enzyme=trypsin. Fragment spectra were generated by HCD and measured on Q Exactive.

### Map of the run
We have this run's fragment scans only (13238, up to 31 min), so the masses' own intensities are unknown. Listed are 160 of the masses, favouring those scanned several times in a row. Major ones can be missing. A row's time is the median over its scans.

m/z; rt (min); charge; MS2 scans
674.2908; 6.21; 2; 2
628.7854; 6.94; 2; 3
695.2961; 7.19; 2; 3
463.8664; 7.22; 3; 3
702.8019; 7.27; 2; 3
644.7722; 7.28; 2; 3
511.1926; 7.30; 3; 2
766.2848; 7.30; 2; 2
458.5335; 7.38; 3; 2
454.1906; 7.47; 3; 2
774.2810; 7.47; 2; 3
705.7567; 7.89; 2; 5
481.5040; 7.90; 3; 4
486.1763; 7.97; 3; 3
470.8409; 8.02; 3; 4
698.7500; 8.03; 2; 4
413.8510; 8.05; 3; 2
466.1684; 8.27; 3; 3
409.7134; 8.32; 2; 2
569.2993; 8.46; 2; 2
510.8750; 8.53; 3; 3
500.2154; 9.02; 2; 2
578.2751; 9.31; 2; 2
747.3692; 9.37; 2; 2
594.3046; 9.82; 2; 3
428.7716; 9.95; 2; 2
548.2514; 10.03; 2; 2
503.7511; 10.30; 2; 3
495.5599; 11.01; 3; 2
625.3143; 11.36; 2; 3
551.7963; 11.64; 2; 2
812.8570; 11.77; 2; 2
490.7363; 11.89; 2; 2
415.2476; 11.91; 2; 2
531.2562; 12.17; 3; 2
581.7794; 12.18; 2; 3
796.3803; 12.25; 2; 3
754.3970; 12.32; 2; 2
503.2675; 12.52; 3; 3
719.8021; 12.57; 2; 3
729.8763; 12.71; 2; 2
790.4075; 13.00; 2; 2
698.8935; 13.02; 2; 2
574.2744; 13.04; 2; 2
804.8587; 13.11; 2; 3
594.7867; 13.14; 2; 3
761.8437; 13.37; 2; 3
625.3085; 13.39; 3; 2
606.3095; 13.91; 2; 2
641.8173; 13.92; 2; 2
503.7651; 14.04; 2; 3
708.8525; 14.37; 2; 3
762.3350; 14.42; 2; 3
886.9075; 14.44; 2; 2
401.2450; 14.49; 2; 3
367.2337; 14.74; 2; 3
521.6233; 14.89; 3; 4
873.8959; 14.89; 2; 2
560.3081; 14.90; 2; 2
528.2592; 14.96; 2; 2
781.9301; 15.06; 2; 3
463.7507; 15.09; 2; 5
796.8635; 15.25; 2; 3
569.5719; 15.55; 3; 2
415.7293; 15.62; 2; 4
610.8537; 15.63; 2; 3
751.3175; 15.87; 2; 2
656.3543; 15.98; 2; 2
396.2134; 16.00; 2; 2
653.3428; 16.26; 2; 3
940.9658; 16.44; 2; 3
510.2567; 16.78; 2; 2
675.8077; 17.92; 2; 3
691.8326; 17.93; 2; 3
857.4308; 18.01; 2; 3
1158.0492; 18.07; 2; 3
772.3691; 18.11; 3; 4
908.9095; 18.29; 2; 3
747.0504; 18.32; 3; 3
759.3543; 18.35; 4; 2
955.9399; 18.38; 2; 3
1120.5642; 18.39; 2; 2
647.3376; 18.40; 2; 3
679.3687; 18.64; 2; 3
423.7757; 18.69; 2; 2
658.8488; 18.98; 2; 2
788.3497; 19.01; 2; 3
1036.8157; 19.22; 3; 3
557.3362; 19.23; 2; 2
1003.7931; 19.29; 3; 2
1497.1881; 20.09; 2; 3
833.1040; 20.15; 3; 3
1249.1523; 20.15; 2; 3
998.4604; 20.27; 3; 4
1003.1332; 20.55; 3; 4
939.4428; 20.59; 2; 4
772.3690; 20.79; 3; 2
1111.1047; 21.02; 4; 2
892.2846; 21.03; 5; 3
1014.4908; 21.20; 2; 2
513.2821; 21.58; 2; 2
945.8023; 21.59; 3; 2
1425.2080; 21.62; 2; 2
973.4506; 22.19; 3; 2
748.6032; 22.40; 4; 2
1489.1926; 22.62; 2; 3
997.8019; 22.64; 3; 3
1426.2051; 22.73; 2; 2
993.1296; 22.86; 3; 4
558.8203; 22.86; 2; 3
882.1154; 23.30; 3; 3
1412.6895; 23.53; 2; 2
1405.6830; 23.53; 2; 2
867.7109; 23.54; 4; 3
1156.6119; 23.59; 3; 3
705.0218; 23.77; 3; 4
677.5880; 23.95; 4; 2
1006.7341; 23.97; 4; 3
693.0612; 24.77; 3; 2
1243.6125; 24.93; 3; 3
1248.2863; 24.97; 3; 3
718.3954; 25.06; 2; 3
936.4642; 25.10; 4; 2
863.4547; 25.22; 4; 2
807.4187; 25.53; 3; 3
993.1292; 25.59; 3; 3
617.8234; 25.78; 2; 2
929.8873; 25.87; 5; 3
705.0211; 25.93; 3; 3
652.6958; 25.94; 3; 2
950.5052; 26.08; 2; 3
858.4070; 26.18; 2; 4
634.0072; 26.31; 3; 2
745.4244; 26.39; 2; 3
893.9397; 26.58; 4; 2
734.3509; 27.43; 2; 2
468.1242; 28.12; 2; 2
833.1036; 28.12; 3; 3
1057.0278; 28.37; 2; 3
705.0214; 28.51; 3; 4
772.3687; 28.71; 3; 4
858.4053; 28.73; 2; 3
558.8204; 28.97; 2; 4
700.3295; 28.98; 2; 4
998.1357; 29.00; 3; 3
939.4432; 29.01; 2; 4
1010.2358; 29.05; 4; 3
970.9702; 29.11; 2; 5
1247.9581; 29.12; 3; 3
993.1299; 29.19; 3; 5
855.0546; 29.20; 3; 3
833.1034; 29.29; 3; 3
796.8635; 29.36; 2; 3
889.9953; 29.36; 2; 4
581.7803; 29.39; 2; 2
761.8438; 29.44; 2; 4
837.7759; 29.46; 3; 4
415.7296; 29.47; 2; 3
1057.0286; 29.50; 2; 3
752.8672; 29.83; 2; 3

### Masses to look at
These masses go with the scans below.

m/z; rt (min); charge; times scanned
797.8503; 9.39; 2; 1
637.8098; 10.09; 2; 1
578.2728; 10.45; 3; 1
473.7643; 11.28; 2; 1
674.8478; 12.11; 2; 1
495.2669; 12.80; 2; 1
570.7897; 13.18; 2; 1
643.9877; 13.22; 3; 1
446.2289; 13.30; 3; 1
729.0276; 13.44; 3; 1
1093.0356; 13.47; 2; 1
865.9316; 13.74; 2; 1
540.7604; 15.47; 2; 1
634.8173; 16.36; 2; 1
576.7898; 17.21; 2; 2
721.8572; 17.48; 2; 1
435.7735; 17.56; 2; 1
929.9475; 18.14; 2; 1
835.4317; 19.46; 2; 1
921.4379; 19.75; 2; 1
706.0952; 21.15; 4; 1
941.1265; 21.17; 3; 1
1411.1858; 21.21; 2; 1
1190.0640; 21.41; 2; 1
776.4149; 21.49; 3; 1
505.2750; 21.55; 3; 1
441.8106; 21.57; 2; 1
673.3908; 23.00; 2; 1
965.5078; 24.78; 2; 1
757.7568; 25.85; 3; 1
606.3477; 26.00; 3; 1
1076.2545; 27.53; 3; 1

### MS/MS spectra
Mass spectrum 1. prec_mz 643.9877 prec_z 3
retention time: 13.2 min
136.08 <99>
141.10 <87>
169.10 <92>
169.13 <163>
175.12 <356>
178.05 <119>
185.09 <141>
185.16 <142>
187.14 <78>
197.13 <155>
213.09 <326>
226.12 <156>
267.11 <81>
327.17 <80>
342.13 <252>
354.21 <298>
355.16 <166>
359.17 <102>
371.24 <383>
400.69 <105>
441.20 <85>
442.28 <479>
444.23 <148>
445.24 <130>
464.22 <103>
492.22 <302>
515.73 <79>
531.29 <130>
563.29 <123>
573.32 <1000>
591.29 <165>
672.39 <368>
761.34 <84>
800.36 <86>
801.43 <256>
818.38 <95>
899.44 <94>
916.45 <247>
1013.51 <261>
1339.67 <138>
Matched peaks: 141.10 is int. PA-CO; 169.10 is int. PA; 169.13 is a2; 175.12 is y1; 185.09 is int. PD-CO; 197.13 is b2; 213.09 is int. PD; 226.12 is int. PQ; 267.11 is int. EH; 327.17 is int. PAGT; 342.13 is int. PDE; 354.21 is y3-NH3; 355.16 is int. PQE; 371.24 is y3; 441.20 is int. PDEV; 442.28 is y4; 492.22 is int. PQEH; 563.29 is a5; 573.32 is y5; 591.29 is b5; 672.39 is y6; 801.43 is y7; 899.44 is b9-H2O; 916.45 is y8; 1013.51 is y9; 1339.67 is y13
Leading candidate: VPQEHPAGTPDEVMAPVR (confident)

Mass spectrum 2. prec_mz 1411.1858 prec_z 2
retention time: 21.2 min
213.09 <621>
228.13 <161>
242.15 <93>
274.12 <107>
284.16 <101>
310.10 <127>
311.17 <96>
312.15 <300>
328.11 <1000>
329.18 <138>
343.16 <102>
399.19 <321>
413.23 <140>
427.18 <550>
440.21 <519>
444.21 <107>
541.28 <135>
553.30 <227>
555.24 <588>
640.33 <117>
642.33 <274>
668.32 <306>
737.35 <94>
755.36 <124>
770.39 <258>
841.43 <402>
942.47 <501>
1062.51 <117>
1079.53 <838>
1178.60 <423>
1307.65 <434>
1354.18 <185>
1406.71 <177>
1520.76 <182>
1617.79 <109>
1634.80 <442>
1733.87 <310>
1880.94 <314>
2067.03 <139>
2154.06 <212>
Matched peaks: 213.09 is b2; 228.13 is int. VQ; 242.15 is int. QI; 274.12 is int. SW; 310.10 is b3-H2O; 311.17 is int. QIS-H2O; 328.11 is b3; 329.18 is int. QIS; 343.16 is int. DVQ; 399.19 is a4; 413.23 is y3; 427.18 is b4; 440.21 is int. PDVQ; 541.28 is y4; 553.30 is int. PDVQI; 555.24 is b5; 640.33 is a6; 642.33 is y5; 668.32 is b6; 737.35 is b7-H2O; 755.36 is b7; 770.39 is y6; 841.43 is y7; 942.47 is y8; 1062.51 is y9-NH3; 1079.53 is y9; 1178.60 is y10; 1307.65 is y11; 1406.71 is y12; 1520.76 is y13; 1634.80 is y14; 1733.87 is y15; 1880.94 is y16; 2067.03 is y17; 2154.06 is y18
Leading candidate: DPDVQISWFVNNVEVHTAQTQTHR (confident)

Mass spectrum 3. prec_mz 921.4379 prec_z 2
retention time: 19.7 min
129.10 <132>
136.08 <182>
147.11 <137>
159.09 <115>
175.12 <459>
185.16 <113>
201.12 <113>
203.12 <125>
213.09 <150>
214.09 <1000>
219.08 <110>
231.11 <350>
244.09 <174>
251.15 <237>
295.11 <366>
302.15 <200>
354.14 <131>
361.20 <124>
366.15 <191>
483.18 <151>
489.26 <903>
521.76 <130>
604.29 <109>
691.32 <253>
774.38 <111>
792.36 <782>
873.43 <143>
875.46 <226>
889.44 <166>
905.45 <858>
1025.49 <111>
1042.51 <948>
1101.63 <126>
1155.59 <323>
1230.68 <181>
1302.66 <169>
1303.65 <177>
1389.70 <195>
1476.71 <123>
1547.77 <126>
Matched peaks: 136.08 is Imm-Y; 159.09 is Imm-W; 175.12 is y1; 244.09 is int. DQ; 251.15 is int. LH; 295.11 is b2; 361.20 is y2; 366.15 is b3; 489.26 is y3; 521.76 is y8^2+; 604.29 is y4; 691.32 is y5; 792.36 is y6; 905.45 is y7; 1025.49 is y8-NH3; 1042.51 is y8; 1155.59 is y9; 1302.66 is y10; 1389.70 is y11; 1476.71 is y12; 1547.77 is y13
Leading candidate: YMASSFLHLTSDQWR (probable)

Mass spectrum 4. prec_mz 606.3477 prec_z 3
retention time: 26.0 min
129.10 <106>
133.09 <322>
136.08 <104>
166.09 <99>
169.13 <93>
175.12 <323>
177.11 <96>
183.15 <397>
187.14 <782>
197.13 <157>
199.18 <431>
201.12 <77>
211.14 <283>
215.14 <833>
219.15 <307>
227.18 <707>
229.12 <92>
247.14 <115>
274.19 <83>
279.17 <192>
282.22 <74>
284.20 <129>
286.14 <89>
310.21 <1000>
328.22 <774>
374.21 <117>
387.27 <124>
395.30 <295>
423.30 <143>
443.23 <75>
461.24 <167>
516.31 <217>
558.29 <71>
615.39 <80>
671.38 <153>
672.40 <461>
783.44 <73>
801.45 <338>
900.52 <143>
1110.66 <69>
Matched peaks: 136.08 is Imm-Y; 175.12 is y1; 219.15 is a2; 247.14 is b2; 274.19 is y2; 286.14 is int. VEG; 310.21 is int. PLV; 374.21 is int. PIY; 387.27 is y3; 461.24 is int. PIYS; 516.31 is y4; 558.29 is int. PIYSP; 615.39 is y5; 671.38 is int. PIYSPL; 672.40 is y6; 783.44 is y7-H2O; 801.45 is y7; 900.52 is y8; 1110.66 is y10
Leading candidate: VFPIYSPLVEGVEIVR (confident)

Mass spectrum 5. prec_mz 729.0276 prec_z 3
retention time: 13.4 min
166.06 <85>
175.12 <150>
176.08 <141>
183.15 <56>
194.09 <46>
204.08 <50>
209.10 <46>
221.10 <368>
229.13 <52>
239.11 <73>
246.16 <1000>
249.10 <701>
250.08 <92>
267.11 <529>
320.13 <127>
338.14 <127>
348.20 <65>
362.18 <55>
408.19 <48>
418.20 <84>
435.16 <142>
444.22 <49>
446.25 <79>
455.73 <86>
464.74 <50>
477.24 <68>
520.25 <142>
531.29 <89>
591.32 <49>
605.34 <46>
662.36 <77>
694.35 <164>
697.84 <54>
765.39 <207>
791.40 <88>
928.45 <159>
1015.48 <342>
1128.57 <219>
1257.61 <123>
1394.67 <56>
Matched peaks: 175.12 is y1; 209.10 is int. HA; 229.13 is y2-NH3; 239.11 is a2; 246.16 is y2; 249.10 is b2-H2O; 267.11 is b2; 320.13 is b3-H2O; 338.14 is b3; 348.20 is int. PIH; 418.20 is y4; 435.16 is b4-H2O; 455.73 is b8-H2O^2+; 464.74 is b8^2+; 477.24 is int. PIHE; 520.25 is b9-H2O^2+; 531.29 is y5; 694.35 is y6; 697.84 is y12^2+; 765.39 is y7; 791.40 is b7; 1015.48 is y9; 1128.57 is y10; 1257.61 is b11; 1394.67 is y12
Leading candidate: EHADKPIHEISYAYLGDAR (confident)

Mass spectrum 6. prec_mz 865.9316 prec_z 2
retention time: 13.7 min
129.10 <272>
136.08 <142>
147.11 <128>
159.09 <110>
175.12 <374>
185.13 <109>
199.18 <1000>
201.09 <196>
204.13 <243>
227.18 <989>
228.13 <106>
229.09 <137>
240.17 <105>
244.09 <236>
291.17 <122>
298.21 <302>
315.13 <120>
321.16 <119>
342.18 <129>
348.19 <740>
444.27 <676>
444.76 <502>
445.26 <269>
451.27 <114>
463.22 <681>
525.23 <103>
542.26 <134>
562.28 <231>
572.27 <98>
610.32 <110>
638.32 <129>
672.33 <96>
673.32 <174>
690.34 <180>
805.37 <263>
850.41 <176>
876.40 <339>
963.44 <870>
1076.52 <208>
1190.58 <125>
Matched peaks: 129.10 is y1-H2O; 147.11 is y1; 185.13 is int. LA; 199.18 is a2; 201.09 is int. AE; 204.13 is y2; 227.18 is b2; 228.13 is int. NL; 229.09 is int. NN; 244.09 is int. EN; 291.17 is y3; 298.21 is b3; 315.13 is int. AEN; 342.18 is int. NNL; 348.19 is y4; 463.22 is y5; 562.28 is y6; 638.32 is b6-NH3; 672.33 is y7-H2O; 673.32 is y7-NH3; 690.34 is y7; 805.37 is y8; 876.40 is y9; 963.44 is y10; 1076.52 is y11
Leading candidate: LLAENNLSADQVDGSGK (confident)

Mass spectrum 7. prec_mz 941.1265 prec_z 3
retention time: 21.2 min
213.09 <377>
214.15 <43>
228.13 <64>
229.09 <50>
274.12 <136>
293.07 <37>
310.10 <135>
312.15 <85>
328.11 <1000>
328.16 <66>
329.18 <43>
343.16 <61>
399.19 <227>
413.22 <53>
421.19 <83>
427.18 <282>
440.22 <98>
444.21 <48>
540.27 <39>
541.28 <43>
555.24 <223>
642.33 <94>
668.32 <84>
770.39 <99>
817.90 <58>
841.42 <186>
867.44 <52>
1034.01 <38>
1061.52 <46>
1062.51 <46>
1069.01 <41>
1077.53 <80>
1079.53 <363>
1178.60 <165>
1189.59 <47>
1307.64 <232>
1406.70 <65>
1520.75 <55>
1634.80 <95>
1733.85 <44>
The same neutral mass as scan 2, at another charge and at about the same time. Recurring here: that scan's y7, y9, y10, y11, y12, y13, y14 and y15.
Matched peaks: 213.09 is b2; 228.13 is int. VQ; 229.09 is int. NN; 274.12 is int. SW; 310.10 is b3-H2O; 328.11 is b3; 328.16 is int. VNN; 329.18 is int. QIS; 343.16 is int. DVQ; 399.19 is a4; 413.22 is y3; 421.19 is int. SWF; 427.18 is b4; 440.22 is int. PDVQ; 540.27 is y9^2+; 541.28 is y4; 555.24 is b5; 642.33 is y5; 668.32 is b6; 770.39 is y6; 817.90 is y14^2+; 841.42 is y7; 867.44 is y15^2+; 1034.01 is y17^2+; 1061.52 is y9-H2O; 1062.51 is y9-NH3; 1069.01 is y18-NH3^2+; 1077.53 is y18^2+; 1079.53 is y9; 1178.60 is y10; 1189.59 is y20-NH3^2+; 1307.64 is y11; 1406.70 is y12; 1520.75 is y13; 1634.80 is y14; 1733.85 is y15
Leading candidate: DPDVQISWFVNNVEVHTAQTQTHR (confident)

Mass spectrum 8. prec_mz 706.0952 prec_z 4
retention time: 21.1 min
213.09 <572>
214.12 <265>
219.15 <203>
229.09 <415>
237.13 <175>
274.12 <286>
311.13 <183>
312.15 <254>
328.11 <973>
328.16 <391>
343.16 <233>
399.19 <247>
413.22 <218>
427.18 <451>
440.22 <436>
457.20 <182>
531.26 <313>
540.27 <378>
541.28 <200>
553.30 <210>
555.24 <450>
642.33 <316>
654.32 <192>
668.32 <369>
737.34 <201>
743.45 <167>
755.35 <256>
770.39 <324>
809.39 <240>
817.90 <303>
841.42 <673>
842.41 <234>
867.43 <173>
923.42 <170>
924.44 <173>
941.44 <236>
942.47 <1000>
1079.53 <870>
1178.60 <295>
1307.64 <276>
The same neutral mass as scan 2, at another charge and at about the same time. Recurring here: that scan's y4, y5, y6, y7, y8, y9, y10 and y11.
Matched peaks: 213.09 is b2; 214.12 is int. VN; 229.09 is int. NN; 237.13 is int. VH; 274.12 is int. SW; 328.11 is b3; 328.16 is int. VNN; 343.16 is int. DVQ; 399.19 is a4; 413.22 is y3; 427.18 is b4; 457.20 is int. NNVE; 531.26 is y9-H2O^2+; 540.27 is y9^2+; 541.28 is y4; 553.30 is int. PDVQI; 555.24 is b5; 642.33 is y5; 654.32 is y11^2+; 668.32 is b6; 737.34 is b7-H2O; 755.35 is b7; 770.39 is y6; 809.39 is y14-NH3^2+; 817.90 is y14^2+; 841.42 is y7; 867.43 is y15^2+; 923.42 is b8-H2O; 941.44 is b8; 942.47 is y8; 1079.53 is y9; 1178.60 is y10; 1307.64 is y11
Leading candidate: DPDVQISWFVNNVEVHTAQTQTHR (probable)

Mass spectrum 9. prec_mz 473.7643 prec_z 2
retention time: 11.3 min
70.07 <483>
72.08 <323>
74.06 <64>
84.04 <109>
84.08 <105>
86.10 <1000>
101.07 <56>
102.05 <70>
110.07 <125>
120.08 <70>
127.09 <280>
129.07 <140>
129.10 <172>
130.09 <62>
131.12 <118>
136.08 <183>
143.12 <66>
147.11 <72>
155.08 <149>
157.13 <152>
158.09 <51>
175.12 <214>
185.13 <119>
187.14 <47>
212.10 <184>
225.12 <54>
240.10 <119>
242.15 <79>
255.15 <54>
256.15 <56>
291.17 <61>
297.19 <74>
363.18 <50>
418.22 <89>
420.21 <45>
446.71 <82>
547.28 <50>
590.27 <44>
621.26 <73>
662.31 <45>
Matched peaks: 74.06 is Imm-T; 84.04 is Imm-E-H2O; 84.08 is Imm-K-NH3; 86.10 is Imm-L/I; 101.07 is Imm-Q; 102.05 is Imm-E; 129.10 is y1-H2O; 130.09 is y1-NH3; 147.11 is y1; 225.12 is b2-NH3; 242.15 is b2; 291.17 is y3; 420.21 is y4
Leading candidate: IQLTAEGSK (confident)

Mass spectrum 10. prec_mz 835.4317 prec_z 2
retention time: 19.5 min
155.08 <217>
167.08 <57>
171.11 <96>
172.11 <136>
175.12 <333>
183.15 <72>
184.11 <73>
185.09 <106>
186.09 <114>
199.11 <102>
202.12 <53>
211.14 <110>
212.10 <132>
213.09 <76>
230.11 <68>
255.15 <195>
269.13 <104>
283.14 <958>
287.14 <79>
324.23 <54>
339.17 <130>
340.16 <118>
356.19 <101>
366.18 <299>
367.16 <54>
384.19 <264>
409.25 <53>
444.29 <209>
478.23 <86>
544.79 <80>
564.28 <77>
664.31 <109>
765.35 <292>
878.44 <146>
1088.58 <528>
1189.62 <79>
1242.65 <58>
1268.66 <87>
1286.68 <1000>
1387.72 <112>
Matched peaks: 155.08 is b2; 171.11 is int. TP-CO; 175.12 is y1; 183.15 is int. PL-CO; 186.09 is int. GQ; 199.11 is int. TP; 202.12 is int. QT-CO; 211.14 is int. PL; 212.10 is int. QT-H2O; 230.11 is int. QT; 255.15 is a3; 269.13 is int. GQT-H2O; 283.14 is b3; 287.14 is int. GQT; 324.23 is int. PLI; 356.19 is a4; 366.18 is b4-H2O; 367.16 is b4-NH3; 384.19 is b4; 409.25 is int. PTPL; 478.23 is y4; 544.79 is y9^2+; 564.28 is b6-H2O; 664.31 is y5; 765.35 is y6; 878.44 is y7; 1088.58 is y9; 1189.62 is y10; 1268.66 is y11-H2O; 1286.68 is y11; 1387.72 is y12
Leading candidate: PGQTPTPLITWTSDR (confident)

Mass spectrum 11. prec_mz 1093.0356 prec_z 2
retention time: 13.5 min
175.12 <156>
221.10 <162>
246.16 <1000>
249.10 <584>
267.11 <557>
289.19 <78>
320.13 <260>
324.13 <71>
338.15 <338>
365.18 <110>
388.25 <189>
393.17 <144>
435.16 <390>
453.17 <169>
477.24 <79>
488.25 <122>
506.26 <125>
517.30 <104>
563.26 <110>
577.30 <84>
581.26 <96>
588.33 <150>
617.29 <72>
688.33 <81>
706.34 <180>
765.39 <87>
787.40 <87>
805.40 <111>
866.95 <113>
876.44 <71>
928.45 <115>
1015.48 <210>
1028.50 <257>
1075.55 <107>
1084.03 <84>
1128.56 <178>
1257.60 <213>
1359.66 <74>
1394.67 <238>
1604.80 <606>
The same neutral mass as scan 5, at another charge and at about the same time. The peaks in common include scan 5's b2, b3, y1, y2, y7, y9, y10 and y12.
Matched peaks: 175.12 is y1; 246.16 is y2; 249.10 is b2-H2O; 267.11 is b2; 320.13 is b3-H2O; 324.13 is int. HAD; 338.15 is b3; 435.16 is b4-H2O; 453.17 is b4; 477.24 is int. PIHE; 563.26 is b5-H2O; 581.26 is b5; 765.39 is y7; 866.95 is y15^2+; 1015.48 is y9; 1084.03 is precursor-H2O^2+; 1128.56 is y10; 1394.67 is y12; 1604.80 is y14
Leading candidate: EHADKPIHEISYAYLGDAR (confident)

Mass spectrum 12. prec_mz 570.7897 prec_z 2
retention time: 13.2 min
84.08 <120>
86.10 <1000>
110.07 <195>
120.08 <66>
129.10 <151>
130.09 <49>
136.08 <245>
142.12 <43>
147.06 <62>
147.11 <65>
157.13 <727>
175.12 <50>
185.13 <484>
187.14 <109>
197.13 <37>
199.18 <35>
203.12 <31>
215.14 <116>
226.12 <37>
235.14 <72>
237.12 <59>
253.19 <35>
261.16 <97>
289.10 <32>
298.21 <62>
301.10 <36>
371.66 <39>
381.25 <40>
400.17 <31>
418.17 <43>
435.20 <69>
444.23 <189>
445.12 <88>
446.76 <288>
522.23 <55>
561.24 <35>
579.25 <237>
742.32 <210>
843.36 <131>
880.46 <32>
Matched peaks: 84.08 is Imm-K-NH3; 86.10 is Imm-L/I; 129.10 is y1-H2O; 130.09 is y1-NH3; 136.08 is Imm-Y; 147.11 is y1; 157.13 is a2; 185.13 is b2; 187.14 is int. LT-CO; 197.13 is int. LT-H2O; 215.14 is int. LT; 261.16 is y2; 289.10 is int. C(pam)N; 298.21 is b3; 371.66 is y6^2+; 381.25 is b4-H2O; 418.17 is y3-NH3; 435.20 is y3; 522.23 is y4; 561.24 is y5-H2O; 579.25 is y5; 742.32 is y6; 843.36 is y7
Leading candidate: ALLTYGSC(pam)NK (probable)

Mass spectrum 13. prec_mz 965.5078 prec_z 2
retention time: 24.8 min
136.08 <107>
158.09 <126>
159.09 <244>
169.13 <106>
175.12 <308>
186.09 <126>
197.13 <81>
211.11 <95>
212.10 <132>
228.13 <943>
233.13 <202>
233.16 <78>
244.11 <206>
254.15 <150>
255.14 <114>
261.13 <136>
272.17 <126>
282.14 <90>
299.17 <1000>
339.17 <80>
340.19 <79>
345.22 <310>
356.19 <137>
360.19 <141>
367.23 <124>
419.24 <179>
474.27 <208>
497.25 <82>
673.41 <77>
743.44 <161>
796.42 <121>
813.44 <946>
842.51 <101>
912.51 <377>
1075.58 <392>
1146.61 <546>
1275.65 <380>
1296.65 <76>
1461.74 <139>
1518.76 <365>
Matched peaks: 136.08 is Imm-Y; 158.09 is y1-NH3; 159.09 is Imm-W; 169.13 is int. VP-CO; 175.12 is y1; 186.09 is int. NA; 197.13 is int. VP; 211.11 is b2-NH3; 228.13 is b2; 244.11 is int. GW; 282.14 is b3-NH3; 299.17 is b3; 340.19 is int. PLE; 345.22 is y3; 356.19 is int. NALG; 474.27 is y4; 796.42 is y7-NH3; 813.44 is y7; 912.51 is y8; 1075.58 is y9; 1146.61 is y10; 1275.65 is y11; 1461.74 is y12; 1518.76 is y13
Leading candidate: INALGWEAYVPLEEGLR (confident)

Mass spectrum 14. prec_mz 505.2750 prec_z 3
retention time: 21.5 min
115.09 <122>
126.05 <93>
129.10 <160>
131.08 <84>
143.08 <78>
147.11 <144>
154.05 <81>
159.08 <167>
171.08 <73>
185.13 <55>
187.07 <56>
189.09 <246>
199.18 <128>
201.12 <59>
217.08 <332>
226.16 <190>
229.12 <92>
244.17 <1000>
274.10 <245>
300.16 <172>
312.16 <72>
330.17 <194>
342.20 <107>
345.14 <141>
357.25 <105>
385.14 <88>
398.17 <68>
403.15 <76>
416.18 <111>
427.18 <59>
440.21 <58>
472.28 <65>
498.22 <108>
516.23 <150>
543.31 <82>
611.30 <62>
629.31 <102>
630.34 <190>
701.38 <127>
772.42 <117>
Matched peaks: 115.09 is int. AA-CO; 129.10 is y1-H2O; 131.08 is int. AS-CO; 143.08 is int. AA; 147.11 is y1; 159.08 is int. AS; 185.13 is int. AI; 187.07 is int. DA; 189.09 is a2; 201.12 is int. ID-CO; 217.08 is b2; 226.16 is y2-H2O; 229.12 is int. ID; 244.17 is y2; 274.10 is int. SAD; 300.16 is int. IDA; 312.16 is b3-H2O; 330.17 is b3; 342.20 is int. LID; 345.14 is int. ASAD; 357.25 is y3; 472.28 is y4; 543.31 is y5; 611.30 is b6-H2O; 629.31 is b6; 630.34 is y6; 701.38 is y7; 772.42 is y8
Leading candidate: SELIDAIAASADLPK (possible); SELIDAIAASADIPK (possible)

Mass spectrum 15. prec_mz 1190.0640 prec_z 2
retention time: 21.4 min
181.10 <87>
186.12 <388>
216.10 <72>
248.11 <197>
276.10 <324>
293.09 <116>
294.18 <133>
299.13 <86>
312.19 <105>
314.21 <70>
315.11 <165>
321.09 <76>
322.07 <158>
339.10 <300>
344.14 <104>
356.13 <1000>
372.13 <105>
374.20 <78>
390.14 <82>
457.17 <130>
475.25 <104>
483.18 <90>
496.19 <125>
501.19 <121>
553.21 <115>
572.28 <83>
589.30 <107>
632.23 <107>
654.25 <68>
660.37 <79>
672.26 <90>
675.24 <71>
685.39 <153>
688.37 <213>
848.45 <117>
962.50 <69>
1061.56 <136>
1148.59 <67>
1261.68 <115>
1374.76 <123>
Matched peaks: 186.12 is int. GK; 216.10 is int. TGG; 248.11 is int. TC(pam)-CO; 276.10 is int. TC(pam); 294.18 is int. PTL-H2O; 312.19 is int. PTL; 314.21 is int. SLI; 356.13 is y2; 374.20 is b4; 390.14 is int. GGTC(pam); 457.17 is y3; 475.25 is int. PTLY; 496.19 is y4-H2O; 553.21 is y5-H2O; 589.30 is int. PTLYN; 654.25 is y6-H2O; 672.26 is y6; 685.39 is b7; 688.37 is int. PTLYNV; 848.45 is b8; 962.50 is b9; 1061.56 is b10; 1148.59 is b11; 1261.68 is b12; 1374.76 is b13
Leading candidate: STGKPTLYNVSLIMSDTGGTC(pam)Y (likely)

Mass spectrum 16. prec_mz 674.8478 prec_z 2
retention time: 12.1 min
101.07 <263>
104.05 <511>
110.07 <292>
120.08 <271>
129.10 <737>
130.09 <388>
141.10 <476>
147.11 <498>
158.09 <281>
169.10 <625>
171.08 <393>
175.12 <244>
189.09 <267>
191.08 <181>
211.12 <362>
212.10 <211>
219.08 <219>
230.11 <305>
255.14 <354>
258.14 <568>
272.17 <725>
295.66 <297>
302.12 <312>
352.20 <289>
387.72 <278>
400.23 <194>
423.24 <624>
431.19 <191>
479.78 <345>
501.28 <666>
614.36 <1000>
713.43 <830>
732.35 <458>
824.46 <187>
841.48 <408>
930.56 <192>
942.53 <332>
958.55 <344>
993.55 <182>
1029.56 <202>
Matched peaks: 101.07 is Imm-Q; 104.05 is Imm-M; 158.09 is y1-NH3; 171.08 is int. ST-H2O; 175.12 is y1; 189.09 is int. ST; 191.08 is a2; 212.10 is int. TQ-H2O; 219.08 is b2; 230.11 is int. TQ; 255.14 is y2-NH3; 272.17 is y2; 302.12 is b3-H2O; 400.23 is y3; 501.28 is y4; 614.36 is y5; 713.43 is y6; 824.46 is y7-NH3; 841.48 is y7; 942.53 is y8; 1029.56 is y9
Leading candidate: MSTSTQVITQPR (confident)

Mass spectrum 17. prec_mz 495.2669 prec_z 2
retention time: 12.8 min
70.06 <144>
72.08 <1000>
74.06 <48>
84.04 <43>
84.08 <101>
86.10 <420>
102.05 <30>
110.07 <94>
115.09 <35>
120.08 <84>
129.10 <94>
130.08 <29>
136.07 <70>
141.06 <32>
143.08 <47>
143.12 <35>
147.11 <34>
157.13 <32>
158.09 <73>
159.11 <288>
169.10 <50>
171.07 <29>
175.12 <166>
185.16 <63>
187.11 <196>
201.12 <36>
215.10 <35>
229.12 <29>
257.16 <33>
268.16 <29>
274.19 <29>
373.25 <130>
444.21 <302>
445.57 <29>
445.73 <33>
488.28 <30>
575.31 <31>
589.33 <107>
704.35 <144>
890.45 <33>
Matched peaks: 72.08 is Imm-V; 74.06 is Imm-T; 158.09 is y1-NH3; 159.11 is a2; 169.10 is b2-H2O; 175.12 is y1; 187.11 is b2; 215.10 is int. VD; 257.16 is y2-NH3; 268.16 is b3-H2O; 274.19 is y2; 373.25 is y3; 445.73 is y8^2+; 488.28 is y4; 589.33 is y5; 704.35 is y6; 890.45 is y8
Leading candidate: VSVDTDVVR (confident)

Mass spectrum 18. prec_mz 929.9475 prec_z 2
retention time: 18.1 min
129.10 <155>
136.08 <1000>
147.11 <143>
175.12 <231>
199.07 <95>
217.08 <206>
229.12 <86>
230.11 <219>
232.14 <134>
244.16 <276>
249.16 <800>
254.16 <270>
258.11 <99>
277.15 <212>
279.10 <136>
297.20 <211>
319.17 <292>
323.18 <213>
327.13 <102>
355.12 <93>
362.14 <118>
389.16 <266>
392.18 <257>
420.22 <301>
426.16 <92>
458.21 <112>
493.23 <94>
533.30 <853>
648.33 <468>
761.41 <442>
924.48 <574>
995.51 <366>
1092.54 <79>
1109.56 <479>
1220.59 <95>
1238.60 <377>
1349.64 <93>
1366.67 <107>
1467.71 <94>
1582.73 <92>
Matched peaks: 136.08 is Imm-Y; 175.12 is y1; 199.07 is int. DT-H2O; 217.08 is int. DT; 229.12 is int. LD; 230.11 is int. TQ; 232.14 is y2; 249.16 is a2; 258.11 is int. QE; 277.15 is b2; 279.10 is int. YD; 319.17 is y3; 392.18 is b3; 420.22 is y4; 493.23 is b4; 533.30 is y5; 648.33 is y6; 761.41 is y7; 924.48 is y8; 995.51 is y9; 1092.54 is y10-NH3; 1109.56 is y10; 1220.59 is y11-H2O; 1238.60 is y11; 1349.64 is y12-NH3; 1467.71 is y13; 1582.73 is y14
Leading candidate: LYDTQENAYLDLTSGR (confident)

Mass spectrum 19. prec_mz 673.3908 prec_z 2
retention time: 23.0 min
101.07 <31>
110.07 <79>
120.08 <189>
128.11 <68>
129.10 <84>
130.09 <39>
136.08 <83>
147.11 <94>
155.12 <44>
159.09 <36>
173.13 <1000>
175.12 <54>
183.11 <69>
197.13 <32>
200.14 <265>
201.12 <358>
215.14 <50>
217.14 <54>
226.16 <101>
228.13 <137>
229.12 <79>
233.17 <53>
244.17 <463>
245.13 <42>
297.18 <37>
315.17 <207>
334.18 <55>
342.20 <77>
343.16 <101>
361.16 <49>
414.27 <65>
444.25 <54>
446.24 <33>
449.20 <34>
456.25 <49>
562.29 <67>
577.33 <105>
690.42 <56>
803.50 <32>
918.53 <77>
Matched peaks: 129.10 is y1-H2O; 130.09 is y1-NH3; 136.08 is Imm-Y; 147.11 is y1; 173.13 is a2; 183.11 is b2-H2O; 200.14 is int. IN-CO; 201.12 is b2; 226.16 is y2-H2O; 228.13 is int. IN; 229.12 is int. ID; 244.17 is y2; 315.17 is b3; 334.18 is int. IYG; 342.20 is int. IDL; 343.16 is int. NID; 414.27 is y4; 456.25 is int. INID; 577.33 is y5; 690.42 is y6; 803.50 is y7; 918.53 is y8
Leading candidate: SINIDLIYGLPK (confident)

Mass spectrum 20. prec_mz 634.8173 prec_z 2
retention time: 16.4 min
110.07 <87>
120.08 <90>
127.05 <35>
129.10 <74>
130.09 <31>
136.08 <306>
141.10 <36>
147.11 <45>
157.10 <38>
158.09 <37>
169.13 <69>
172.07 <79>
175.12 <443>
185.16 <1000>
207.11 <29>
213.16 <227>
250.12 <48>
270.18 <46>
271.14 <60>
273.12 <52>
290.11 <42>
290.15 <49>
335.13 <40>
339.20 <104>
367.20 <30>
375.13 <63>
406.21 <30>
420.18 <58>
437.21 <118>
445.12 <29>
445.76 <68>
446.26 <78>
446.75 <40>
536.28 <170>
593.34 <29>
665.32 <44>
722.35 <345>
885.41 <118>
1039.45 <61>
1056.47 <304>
Matched peaks: 120.08 is Imm-F; 129.10 is int. VG-CO; 136.08 is Imm-Y; 157.10 is int. VG; 158.09 is y1-NH3; 172.07 is int. GN; 175.12 is y1; 185.16 is a2; 213.16 is b2; 270.18 is b3; 271.14 is int. VGN; 273.12 is y2-NH3; 290.15 is y2; 335.13 is int. GNY; 367.20 is b4-NH3; 420.18 is y3-NH3; 437.21 is y3; 536.28 is y4; 665.32 is y5; 722.35 is y6; 885.41 is y7; 1039.45 is y9-NH3; 1056.47 is y9
Leading candidate: LVGNYGEVFDR (confident)

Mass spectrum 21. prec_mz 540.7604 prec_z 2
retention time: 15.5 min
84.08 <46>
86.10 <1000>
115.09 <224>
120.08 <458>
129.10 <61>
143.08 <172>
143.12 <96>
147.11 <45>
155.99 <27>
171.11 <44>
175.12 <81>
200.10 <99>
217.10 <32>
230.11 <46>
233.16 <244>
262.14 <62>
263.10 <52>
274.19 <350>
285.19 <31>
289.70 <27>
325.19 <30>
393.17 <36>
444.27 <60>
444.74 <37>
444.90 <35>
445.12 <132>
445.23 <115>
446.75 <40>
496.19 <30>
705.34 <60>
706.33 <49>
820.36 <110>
Matched peaks: no ion series assigned
Leading candidate: not identified

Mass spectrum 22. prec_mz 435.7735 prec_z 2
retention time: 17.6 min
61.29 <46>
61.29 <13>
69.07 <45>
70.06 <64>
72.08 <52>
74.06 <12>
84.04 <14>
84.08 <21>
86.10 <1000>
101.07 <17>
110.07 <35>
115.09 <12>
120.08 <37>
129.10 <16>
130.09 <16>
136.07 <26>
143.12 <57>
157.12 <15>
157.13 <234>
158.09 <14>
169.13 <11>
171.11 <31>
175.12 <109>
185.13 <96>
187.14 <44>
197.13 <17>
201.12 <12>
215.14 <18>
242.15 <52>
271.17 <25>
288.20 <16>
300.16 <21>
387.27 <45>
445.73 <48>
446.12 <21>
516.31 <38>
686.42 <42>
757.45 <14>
Matched peaks: no ion series assigned
Leading candidate: no reliable match

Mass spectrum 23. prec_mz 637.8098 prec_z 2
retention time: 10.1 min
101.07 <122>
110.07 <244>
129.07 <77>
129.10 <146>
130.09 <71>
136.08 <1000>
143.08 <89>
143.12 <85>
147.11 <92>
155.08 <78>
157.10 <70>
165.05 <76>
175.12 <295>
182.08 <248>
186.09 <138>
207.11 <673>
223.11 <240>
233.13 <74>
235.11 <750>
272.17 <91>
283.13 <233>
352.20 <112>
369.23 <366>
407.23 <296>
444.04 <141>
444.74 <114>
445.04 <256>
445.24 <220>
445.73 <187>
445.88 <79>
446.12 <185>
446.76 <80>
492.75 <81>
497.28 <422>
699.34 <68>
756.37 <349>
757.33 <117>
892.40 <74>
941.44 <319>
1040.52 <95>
Matched peaks: 101.07 is Imm-Q; 129.10 is int. VG-CO; 136.08 is Imm-Y; 157.10 is int. VG; 175.12 is y1; 186.09 is int. GQ; 207.11 is a2; 235.11 is b2; 272.17 is y2; 352.20 is y3-NH3; 369.23 is y3; 497.28 is y4; 699.34 is y6; 756.37 is y7; 941.44 is y9; 1040.52 is y10
Leading candidate: YAVGQGSDQPPR (confident)

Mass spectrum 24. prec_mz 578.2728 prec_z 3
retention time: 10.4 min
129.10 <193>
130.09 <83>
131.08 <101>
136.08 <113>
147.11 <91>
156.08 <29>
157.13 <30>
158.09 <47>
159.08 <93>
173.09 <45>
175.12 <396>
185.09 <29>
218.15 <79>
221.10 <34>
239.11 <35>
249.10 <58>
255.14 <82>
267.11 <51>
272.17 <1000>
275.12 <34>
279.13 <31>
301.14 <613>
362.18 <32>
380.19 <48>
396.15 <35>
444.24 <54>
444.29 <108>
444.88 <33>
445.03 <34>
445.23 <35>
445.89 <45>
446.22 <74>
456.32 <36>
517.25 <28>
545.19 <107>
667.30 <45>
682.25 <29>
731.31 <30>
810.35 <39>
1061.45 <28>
Matched peaks: 131.08 is a2; 136.08 is Imm-Y; 158.09 is y1-NH3; 159.08 is b2; 175.12 is y1; 239.11 is int. EH-CO; 249.10 is int. EH-H2O; 255.14 is y2-NH3; 267.11 is int. EH; 272.17 is y2; 275.12 is int. HH; 362.18 is int. IEH-H2O; 380.19 is int. IEH; 396.15 is int. EHE; 667.30 is b6
Leading candidate: SAIEHELHHYEDPR (probable)

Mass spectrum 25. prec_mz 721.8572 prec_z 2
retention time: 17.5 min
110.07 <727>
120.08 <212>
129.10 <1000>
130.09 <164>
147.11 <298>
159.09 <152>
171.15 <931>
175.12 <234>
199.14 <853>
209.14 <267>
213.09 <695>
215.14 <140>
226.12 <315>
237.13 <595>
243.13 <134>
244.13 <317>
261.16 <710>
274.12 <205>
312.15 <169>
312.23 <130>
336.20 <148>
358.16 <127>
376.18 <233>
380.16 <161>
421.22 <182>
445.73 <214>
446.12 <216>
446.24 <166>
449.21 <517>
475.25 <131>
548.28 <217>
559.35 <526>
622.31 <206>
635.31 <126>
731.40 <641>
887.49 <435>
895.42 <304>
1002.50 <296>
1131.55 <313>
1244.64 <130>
Matched peaks: 110.07 is Imm-H; 120.08 is Imm-F; 129.10 is y1-H2O; 130.09 is y1-NH3; 147.11 is y1; 159.09 is Imm-W; 209.14 is int. VH-CO; 213.09 is b2; 237.13 is int. VH; 244.13 is y2-NH3; 261.16 is y2; 274.12 is int. SW; 312.15 is b3; 336.20 is int. VHV; 376.18 is y3; 449.21 is b4; 475.25 is y4; 548.28 is b5; 622.31 is y5; 635.31 is b6; 895.42 is y7; 1131.55 is y9
Leading candidate: PDVHVSWFVDNK (confident)

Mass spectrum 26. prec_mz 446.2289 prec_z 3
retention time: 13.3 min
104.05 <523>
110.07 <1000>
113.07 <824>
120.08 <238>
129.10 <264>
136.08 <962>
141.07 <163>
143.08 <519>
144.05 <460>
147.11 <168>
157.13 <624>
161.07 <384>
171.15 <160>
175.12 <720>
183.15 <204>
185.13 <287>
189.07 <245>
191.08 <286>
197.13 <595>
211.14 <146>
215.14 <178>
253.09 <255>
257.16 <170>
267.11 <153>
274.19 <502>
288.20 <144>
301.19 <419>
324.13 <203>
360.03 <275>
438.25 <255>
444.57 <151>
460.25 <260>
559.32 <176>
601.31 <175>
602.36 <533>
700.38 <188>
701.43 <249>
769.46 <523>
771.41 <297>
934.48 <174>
Matched peaks: 104.05 is Imm-M; 110.07 is Imm-H; 129.10 is y1-H2O; 136.08 is Imm-Y; 147.11 is y1; 157.13 is a2; 185.13 is b2; 301.19 is y3; 438.25 is y4; 601.31 is y5; 700.38 is y6; 771.41 is y7; 934.48 is y8
Leading candidate: IASMYAVYHGPK (confident)

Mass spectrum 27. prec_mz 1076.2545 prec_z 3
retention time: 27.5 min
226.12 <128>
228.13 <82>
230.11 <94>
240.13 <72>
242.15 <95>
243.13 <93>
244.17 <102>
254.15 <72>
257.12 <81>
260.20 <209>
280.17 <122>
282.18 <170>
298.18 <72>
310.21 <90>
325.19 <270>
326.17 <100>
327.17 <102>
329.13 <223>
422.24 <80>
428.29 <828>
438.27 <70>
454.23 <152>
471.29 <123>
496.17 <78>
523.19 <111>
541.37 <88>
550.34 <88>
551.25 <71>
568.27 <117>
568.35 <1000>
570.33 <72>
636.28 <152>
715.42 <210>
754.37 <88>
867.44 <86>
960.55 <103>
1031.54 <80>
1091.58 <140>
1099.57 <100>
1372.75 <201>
Matched peaks: 242.15 is int. ALG; 257.12 is int. GQA; 260.20 is y2; 282.18 is int. LPA; 325.19 is int. PNL; 428.29 is y4; 541.37 is y5; 551.25 is b6-NH3; 568.27 is b6; 754.37 is b8; 867.44 is b9; 960.55 is y9; 1091.58 is y10
Leading candidate: AGDPNLSVILETLTALGTQQIMGQAYLPAIK (probable)

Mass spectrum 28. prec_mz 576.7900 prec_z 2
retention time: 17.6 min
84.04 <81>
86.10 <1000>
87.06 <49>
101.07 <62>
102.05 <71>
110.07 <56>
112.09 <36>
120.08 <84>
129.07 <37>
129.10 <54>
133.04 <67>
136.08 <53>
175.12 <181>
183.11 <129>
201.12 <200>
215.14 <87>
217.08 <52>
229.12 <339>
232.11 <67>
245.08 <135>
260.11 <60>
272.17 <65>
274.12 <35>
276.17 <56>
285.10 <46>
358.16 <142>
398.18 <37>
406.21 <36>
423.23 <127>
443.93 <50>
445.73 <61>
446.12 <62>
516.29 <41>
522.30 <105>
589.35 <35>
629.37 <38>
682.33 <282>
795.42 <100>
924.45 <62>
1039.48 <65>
Matched peaks: 84.04 is Imm-E-H2O; 86.10 is Imm-L/I; 102.05 is Imm-E; 112.09 is Imm-R-NH3; 120.08 is Imm-F; 133.04 is Imm-C(cam); 175.12 is y1; 201.12 is a2; 217.08 is int. DE-CO; 229.12 is b2; 232.11 is int. C(cam)V-CO; 245.08 is int. DE; 260.11 is int. C(cam)V; 274.12 is int. IC(cam); 276.17 is y2; 358.16 is b3; 406.21 is y3-NH3; 423.23 is y3; 522.30 is y4; 682.33 is y5; 795.42 is y6; 924.45 is y7; 1039.48 is y8
Leading candidate: IDEIC(cam)VFTR (confident)

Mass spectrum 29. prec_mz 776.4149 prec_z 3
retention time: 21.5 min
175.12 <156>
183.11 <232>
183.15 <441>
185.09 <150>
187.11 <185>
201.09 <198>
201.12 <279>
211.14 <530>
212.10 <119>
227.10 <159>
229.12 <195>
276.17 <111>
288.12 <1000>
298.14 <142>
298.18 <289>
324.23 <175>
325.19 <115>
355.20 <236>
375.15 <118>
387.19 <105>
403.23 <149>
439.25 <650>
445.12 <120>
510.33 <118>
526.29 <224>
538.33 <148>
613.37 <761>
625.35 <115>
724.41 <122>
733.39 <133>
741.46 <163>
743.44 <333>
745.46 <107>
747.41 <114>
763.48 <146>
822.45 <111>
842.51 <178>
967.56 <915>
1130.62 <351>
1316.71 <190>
Matched peaks: 201.12 is y2-NH3; 288.12 is b3; 298.18 is int. SPL; 324.23 is int. PLL; 325.19 is int. PIN; 355.20 is int. PEK; 387.19 is b4; 403.23 is y4; 439.25 is int. PLLD; 538.33 is int. PLLDV; 613.37 is y6; 741.46 is y7; 822.45 is y14^2+; 967.56 is y9; 1130.62 is y10; 1316.71 is y11
Leading candidate: SAEVSPLLDVWYPEKPINAAK (probable)

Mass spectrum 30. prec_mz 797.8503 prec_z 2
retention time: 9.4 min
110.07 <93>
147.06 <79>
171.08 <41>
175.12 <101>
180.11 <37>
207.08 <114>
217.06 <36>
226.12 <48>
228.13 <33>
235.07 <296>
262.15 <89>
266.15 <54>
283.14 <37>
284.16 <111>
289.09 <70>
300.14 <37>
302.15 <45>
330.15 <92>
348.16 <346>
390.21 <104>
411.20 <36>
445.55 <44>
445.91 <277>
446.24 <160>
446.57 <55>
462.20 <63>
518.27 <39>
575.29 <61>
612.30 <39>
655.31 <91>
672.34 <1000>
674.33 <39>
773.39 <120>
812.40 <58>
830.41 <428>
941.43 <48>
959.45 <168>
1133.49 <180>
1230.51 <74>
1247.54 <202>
Matched peaks: 171.08 is b2-CH4SO; 207.08 is a2; 217.06 is b2-H2O; 235.07 is b2; 284.16 is b3-CH4SO; 330.15 is b3-H2O; 348.16 is b3; 462.20 is b4; 1133.49 is y10; 1230.51 is y11-NH3; 1247.54 is y11
Leading candidate: M(ox)SLNEEKDGEDPSK (possible)

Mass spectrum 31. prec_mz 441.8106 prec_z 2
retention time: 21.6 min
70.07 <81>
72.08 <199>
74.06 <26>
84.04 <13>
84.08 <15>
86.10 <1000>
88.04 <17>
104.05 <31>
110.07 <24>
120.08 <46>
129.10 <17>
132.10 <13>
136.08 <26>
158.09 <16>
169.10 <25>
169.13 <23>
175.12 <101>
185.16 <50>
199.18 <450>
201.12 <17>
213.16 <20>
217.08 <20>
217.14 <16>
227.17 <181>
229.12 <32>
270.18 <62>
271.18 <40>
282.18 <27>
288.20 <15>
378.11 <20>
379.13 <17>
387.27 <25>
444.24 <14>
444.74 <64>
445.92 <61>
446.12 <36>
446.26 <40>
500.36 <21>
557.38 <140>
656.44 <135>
Matched peaks: 72.08 is Imm-V; 86.10 is Imm-L/I; 158.09 is y1-NH3; 175.12 is y1; 185.16 is int. LV-CO; 199.18 is a2; 213.16 is int. LV; 227.17 is b2; 270.18 is int. LVG; 271.18 is y2-NH3; 288.20 is y2; 387.27 is y3; 500.36 is y4; 557.38 is y5; 656.44 is y6
Leading candidate: LLVGLVLR (confident)

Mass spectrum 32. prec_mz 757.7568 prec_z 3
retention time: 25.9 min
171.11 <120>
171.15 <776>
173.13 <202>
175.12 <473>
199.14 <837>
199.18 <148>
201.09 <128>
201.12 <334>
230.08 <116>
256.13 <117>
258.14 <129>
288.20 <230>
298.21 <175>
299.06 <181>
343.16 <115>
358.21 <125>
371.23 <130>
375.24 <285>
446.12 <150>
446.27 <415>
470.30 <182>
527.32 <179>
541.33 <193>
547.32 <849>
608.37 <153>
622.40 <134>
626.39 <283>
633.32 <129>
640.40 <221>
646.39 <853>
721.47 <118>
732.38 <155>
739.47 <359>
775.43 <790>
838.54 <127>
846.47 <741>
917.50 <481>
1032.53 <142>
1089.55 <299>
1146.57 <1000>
Matched peaks: 171.11 is int. GL; 171.15 is a2; 173.13 is int. VT-CO; 175.12 is y1; 199.14 is b2; 201.09 is int. AE; 201.12 is int. VT; 230.08 is int. GGD; 258.14 is int. VTG; 288.20 is y2; 298.21 is b3; 343.16 is int. IGGD; 358.21 is y3-NH3; 371.23 is int. VTGL; 375.24 is y3; 446.27 is y4; 547.32 is y5; 608.37 is b7-H2O; 626.39 is b7; 646.39 is y6; 721.47 is b8-H2O; 739.47 is b8; 775.43 is y7; 838.54 is b9; 846.47 is y8; 917.50 is y9; 1032.53 is y10; 1089.55 is y11; 1146.57 is y12
Leading candidate: VVVTGLGIVSSIGGDAAEVTASLR (confident)

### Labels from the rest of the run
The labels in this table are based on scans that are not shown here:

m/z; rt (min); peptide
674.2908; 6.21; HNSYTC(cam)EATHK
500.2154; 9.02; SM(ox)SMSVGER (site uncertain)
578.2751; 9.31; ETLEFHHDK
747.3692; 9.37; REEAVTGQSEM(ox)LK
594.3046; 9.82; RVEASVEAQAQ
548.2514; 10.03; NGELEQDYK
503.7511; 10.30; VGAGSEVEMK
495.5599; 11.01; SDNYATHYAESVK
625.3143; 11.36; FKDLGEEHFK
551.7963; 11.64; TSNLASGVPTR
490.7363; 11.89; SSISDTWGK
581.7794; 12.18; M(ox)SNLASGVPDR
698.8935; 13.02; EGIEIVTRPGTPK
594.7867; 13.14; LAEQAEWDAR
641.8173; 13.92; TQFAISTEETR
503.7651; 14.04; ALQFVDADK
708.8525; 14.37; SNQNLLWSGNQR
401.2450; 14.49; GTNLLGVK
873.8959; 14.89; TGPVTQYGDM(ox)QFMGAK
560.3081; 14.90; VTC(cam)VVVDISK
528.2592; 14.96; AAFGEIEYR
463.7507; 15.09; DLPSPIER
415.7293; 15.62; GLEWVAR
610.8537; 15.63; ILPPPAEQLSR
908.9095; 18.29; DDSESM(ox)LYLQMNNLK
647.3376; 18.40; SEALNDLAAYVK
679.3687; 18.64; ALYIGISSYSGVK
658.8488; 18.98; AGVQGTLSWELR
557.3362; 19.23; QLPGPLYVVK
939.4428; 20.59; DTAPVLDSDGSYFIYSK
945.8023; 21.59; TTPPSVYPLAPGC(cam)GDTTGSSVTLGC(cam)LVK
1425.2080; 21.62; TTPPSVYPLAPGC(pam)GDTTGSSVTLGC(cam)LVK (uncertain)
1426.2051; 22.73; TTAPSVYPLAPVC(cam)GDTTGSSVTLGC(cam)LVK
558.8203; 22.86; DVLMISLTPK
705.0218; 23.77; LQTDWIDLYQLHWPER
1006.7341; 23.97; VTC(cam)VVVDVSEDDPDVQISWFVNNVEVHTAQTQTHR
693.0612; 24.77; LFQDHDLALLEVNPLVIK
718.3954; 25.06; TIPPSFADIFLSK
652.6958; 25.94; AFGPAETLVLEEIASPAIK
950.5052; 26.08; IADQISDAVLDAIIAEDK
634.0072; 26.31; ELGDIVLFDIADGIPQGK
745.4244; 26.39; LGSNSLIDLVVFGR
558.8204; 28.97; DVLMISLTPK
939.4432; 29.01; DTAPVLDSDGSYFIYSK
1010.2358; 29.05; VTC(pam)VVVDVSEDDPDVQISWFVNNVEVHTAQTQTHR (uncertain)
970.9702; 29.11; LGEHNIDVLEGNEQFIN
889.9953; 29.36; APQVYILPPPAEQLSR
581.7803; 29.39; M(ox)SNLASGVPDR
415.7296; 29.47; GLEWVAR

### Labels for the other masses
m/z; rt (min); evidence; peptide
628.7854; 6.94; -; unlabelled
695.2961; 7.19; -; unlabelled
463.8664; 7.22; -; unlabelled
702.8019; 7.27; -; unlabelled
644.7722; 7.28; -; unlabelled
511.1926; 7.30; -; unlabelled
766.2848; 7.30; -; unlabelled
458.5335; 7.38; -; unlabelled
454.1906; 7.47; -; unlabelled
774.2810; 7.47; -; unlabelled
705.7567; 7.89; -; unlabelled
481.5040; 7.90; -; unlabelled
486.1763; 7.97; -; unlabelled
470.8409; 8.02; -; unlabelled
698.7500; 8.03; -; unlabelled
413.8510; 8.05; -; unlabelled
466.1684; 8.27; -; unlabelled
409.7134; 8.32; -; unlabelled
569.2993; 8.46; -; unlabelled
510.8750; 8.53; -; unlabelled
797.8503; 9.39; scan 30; M(ox)SLNEEKDGEDPSK (uncertain)
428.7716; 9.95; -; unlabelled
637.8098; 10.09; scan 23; YAVGQGSDQPPR
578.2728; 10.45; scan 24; SAIEHELHHYEDPR
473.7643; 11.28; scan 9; IQLTAEGSK
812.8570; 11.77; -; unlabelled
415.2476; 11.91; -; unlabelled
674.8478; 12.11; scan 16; MSTSTQVITQPR
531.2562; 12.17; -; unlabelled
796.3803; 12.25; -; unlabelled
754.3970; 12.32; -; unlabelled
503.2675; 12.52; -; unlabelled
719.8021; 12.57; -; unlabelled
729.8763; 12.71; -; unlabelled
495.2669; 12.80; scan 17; VSVDTDVVR
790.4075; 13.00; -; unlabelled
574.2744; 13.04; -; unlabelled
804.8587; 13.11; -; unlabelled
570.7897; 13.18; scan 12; ALLTYGSC(pam)NK
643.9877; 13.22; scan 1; VPQEHPAGTPDEVMAPVR
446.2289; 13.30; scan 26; IASMYAVYHGPK
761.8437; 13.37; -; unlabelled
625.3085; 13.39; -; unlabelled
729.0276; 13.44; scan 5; EHADKPIHEISYAYLGDAR
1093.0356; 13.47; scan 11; EHADKPIHEISYAYLGDAR
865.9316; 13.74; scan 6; LLAENNLSADQVDGSGK
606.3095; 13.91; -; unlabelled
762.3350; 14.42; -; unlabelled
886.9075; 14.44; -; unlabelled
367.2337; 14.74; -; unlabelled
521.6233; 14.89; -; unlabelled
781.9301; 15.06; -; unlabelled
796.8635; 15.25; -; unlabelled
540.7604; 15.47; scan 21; unlabelled
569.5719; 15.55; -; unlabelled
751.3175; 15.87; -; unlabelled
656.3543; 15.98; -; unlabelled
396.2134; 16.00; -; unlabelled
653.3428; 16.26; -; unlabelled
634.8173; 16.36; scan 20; LVGNYGEVFDR
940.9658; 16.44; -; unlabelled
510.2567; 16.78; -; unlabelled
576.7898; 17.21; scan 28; IDEIC(cam)VFTR
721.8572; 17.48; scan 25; PDVHVSWFVDNK
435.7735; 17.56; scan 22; unlabelled
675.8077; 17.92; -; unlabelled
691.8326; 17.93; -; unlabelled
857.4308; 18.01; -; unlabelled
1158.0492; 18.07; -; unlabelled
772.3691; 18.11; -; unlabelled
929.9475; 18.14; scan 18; LYDTQENAYLDLTSGR
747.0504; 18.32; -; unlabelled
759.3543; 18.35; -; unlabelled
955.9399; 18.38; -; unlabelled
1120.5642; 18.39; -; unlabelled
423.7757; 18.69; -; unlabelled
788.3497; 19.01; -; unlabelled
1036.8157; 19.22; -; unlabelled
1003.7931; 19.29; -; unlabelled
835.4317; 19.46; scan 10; PGQTPTPLITWTSDR
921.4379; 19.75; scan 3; YMASSFLHLTSDQWR
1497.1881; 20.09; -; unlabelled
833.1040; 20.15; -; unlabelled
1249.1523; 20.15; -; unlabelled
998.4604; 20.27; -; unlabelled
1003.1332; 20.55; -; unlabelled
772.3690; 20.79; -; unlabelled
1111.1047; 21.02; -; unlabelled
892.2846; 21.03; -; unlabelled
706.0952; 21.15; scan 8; DPDVQISWFVNNVEVHTAQTQTHR
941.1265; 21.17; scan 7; DPDVQISWFVNNVEVHTAQTQTHR
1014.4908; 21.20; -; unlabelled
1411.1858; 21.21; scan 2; DPDVQISWFVNNVEVHTAQTQTHR
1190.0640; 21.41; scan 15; STGKPTLYNVSLIMSDTGGTC(pam)Y (uncertain)
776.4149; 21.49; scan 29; SAEVSPLLDVWYPEKPINAAK
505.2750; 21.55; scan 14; SELIDAIAASADLPK (I or L uncertain)
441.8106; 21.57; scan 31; LLVGLVLR
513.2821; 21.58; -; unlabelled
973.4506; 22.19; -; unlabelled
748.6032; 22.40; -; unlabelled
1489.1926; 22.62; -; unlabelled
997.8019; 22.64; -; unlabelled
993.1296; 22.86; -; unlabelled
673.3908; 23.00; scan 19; SINIDLIYGLPK
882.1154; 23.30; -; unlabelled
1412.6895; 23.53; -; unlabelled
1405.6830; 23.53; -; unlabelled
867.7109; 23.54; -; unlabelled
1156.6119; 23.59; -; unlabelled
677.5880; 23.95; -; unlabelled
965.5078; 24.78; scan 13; INALGWEAYVPLEEGLR
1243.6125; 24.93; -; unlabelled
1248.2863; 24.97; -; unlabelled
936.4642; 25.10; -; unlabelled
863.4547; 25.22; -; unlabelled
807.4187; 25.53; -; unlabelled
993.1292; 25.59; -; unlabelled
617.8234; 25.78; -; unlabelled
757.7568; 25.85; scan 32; VVVTGLGIVSSIGGDAAEVTASLR
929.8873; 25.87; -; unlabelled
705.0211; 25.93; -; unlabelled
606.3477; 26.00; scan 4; VFPIYSPLVEGVEIVR
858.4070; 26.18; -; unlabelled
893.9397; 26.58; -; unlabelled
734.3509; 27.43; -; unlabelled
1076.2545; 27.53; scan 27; AGDPNLSVILETLTALGTQQIMGQAYLPAIK
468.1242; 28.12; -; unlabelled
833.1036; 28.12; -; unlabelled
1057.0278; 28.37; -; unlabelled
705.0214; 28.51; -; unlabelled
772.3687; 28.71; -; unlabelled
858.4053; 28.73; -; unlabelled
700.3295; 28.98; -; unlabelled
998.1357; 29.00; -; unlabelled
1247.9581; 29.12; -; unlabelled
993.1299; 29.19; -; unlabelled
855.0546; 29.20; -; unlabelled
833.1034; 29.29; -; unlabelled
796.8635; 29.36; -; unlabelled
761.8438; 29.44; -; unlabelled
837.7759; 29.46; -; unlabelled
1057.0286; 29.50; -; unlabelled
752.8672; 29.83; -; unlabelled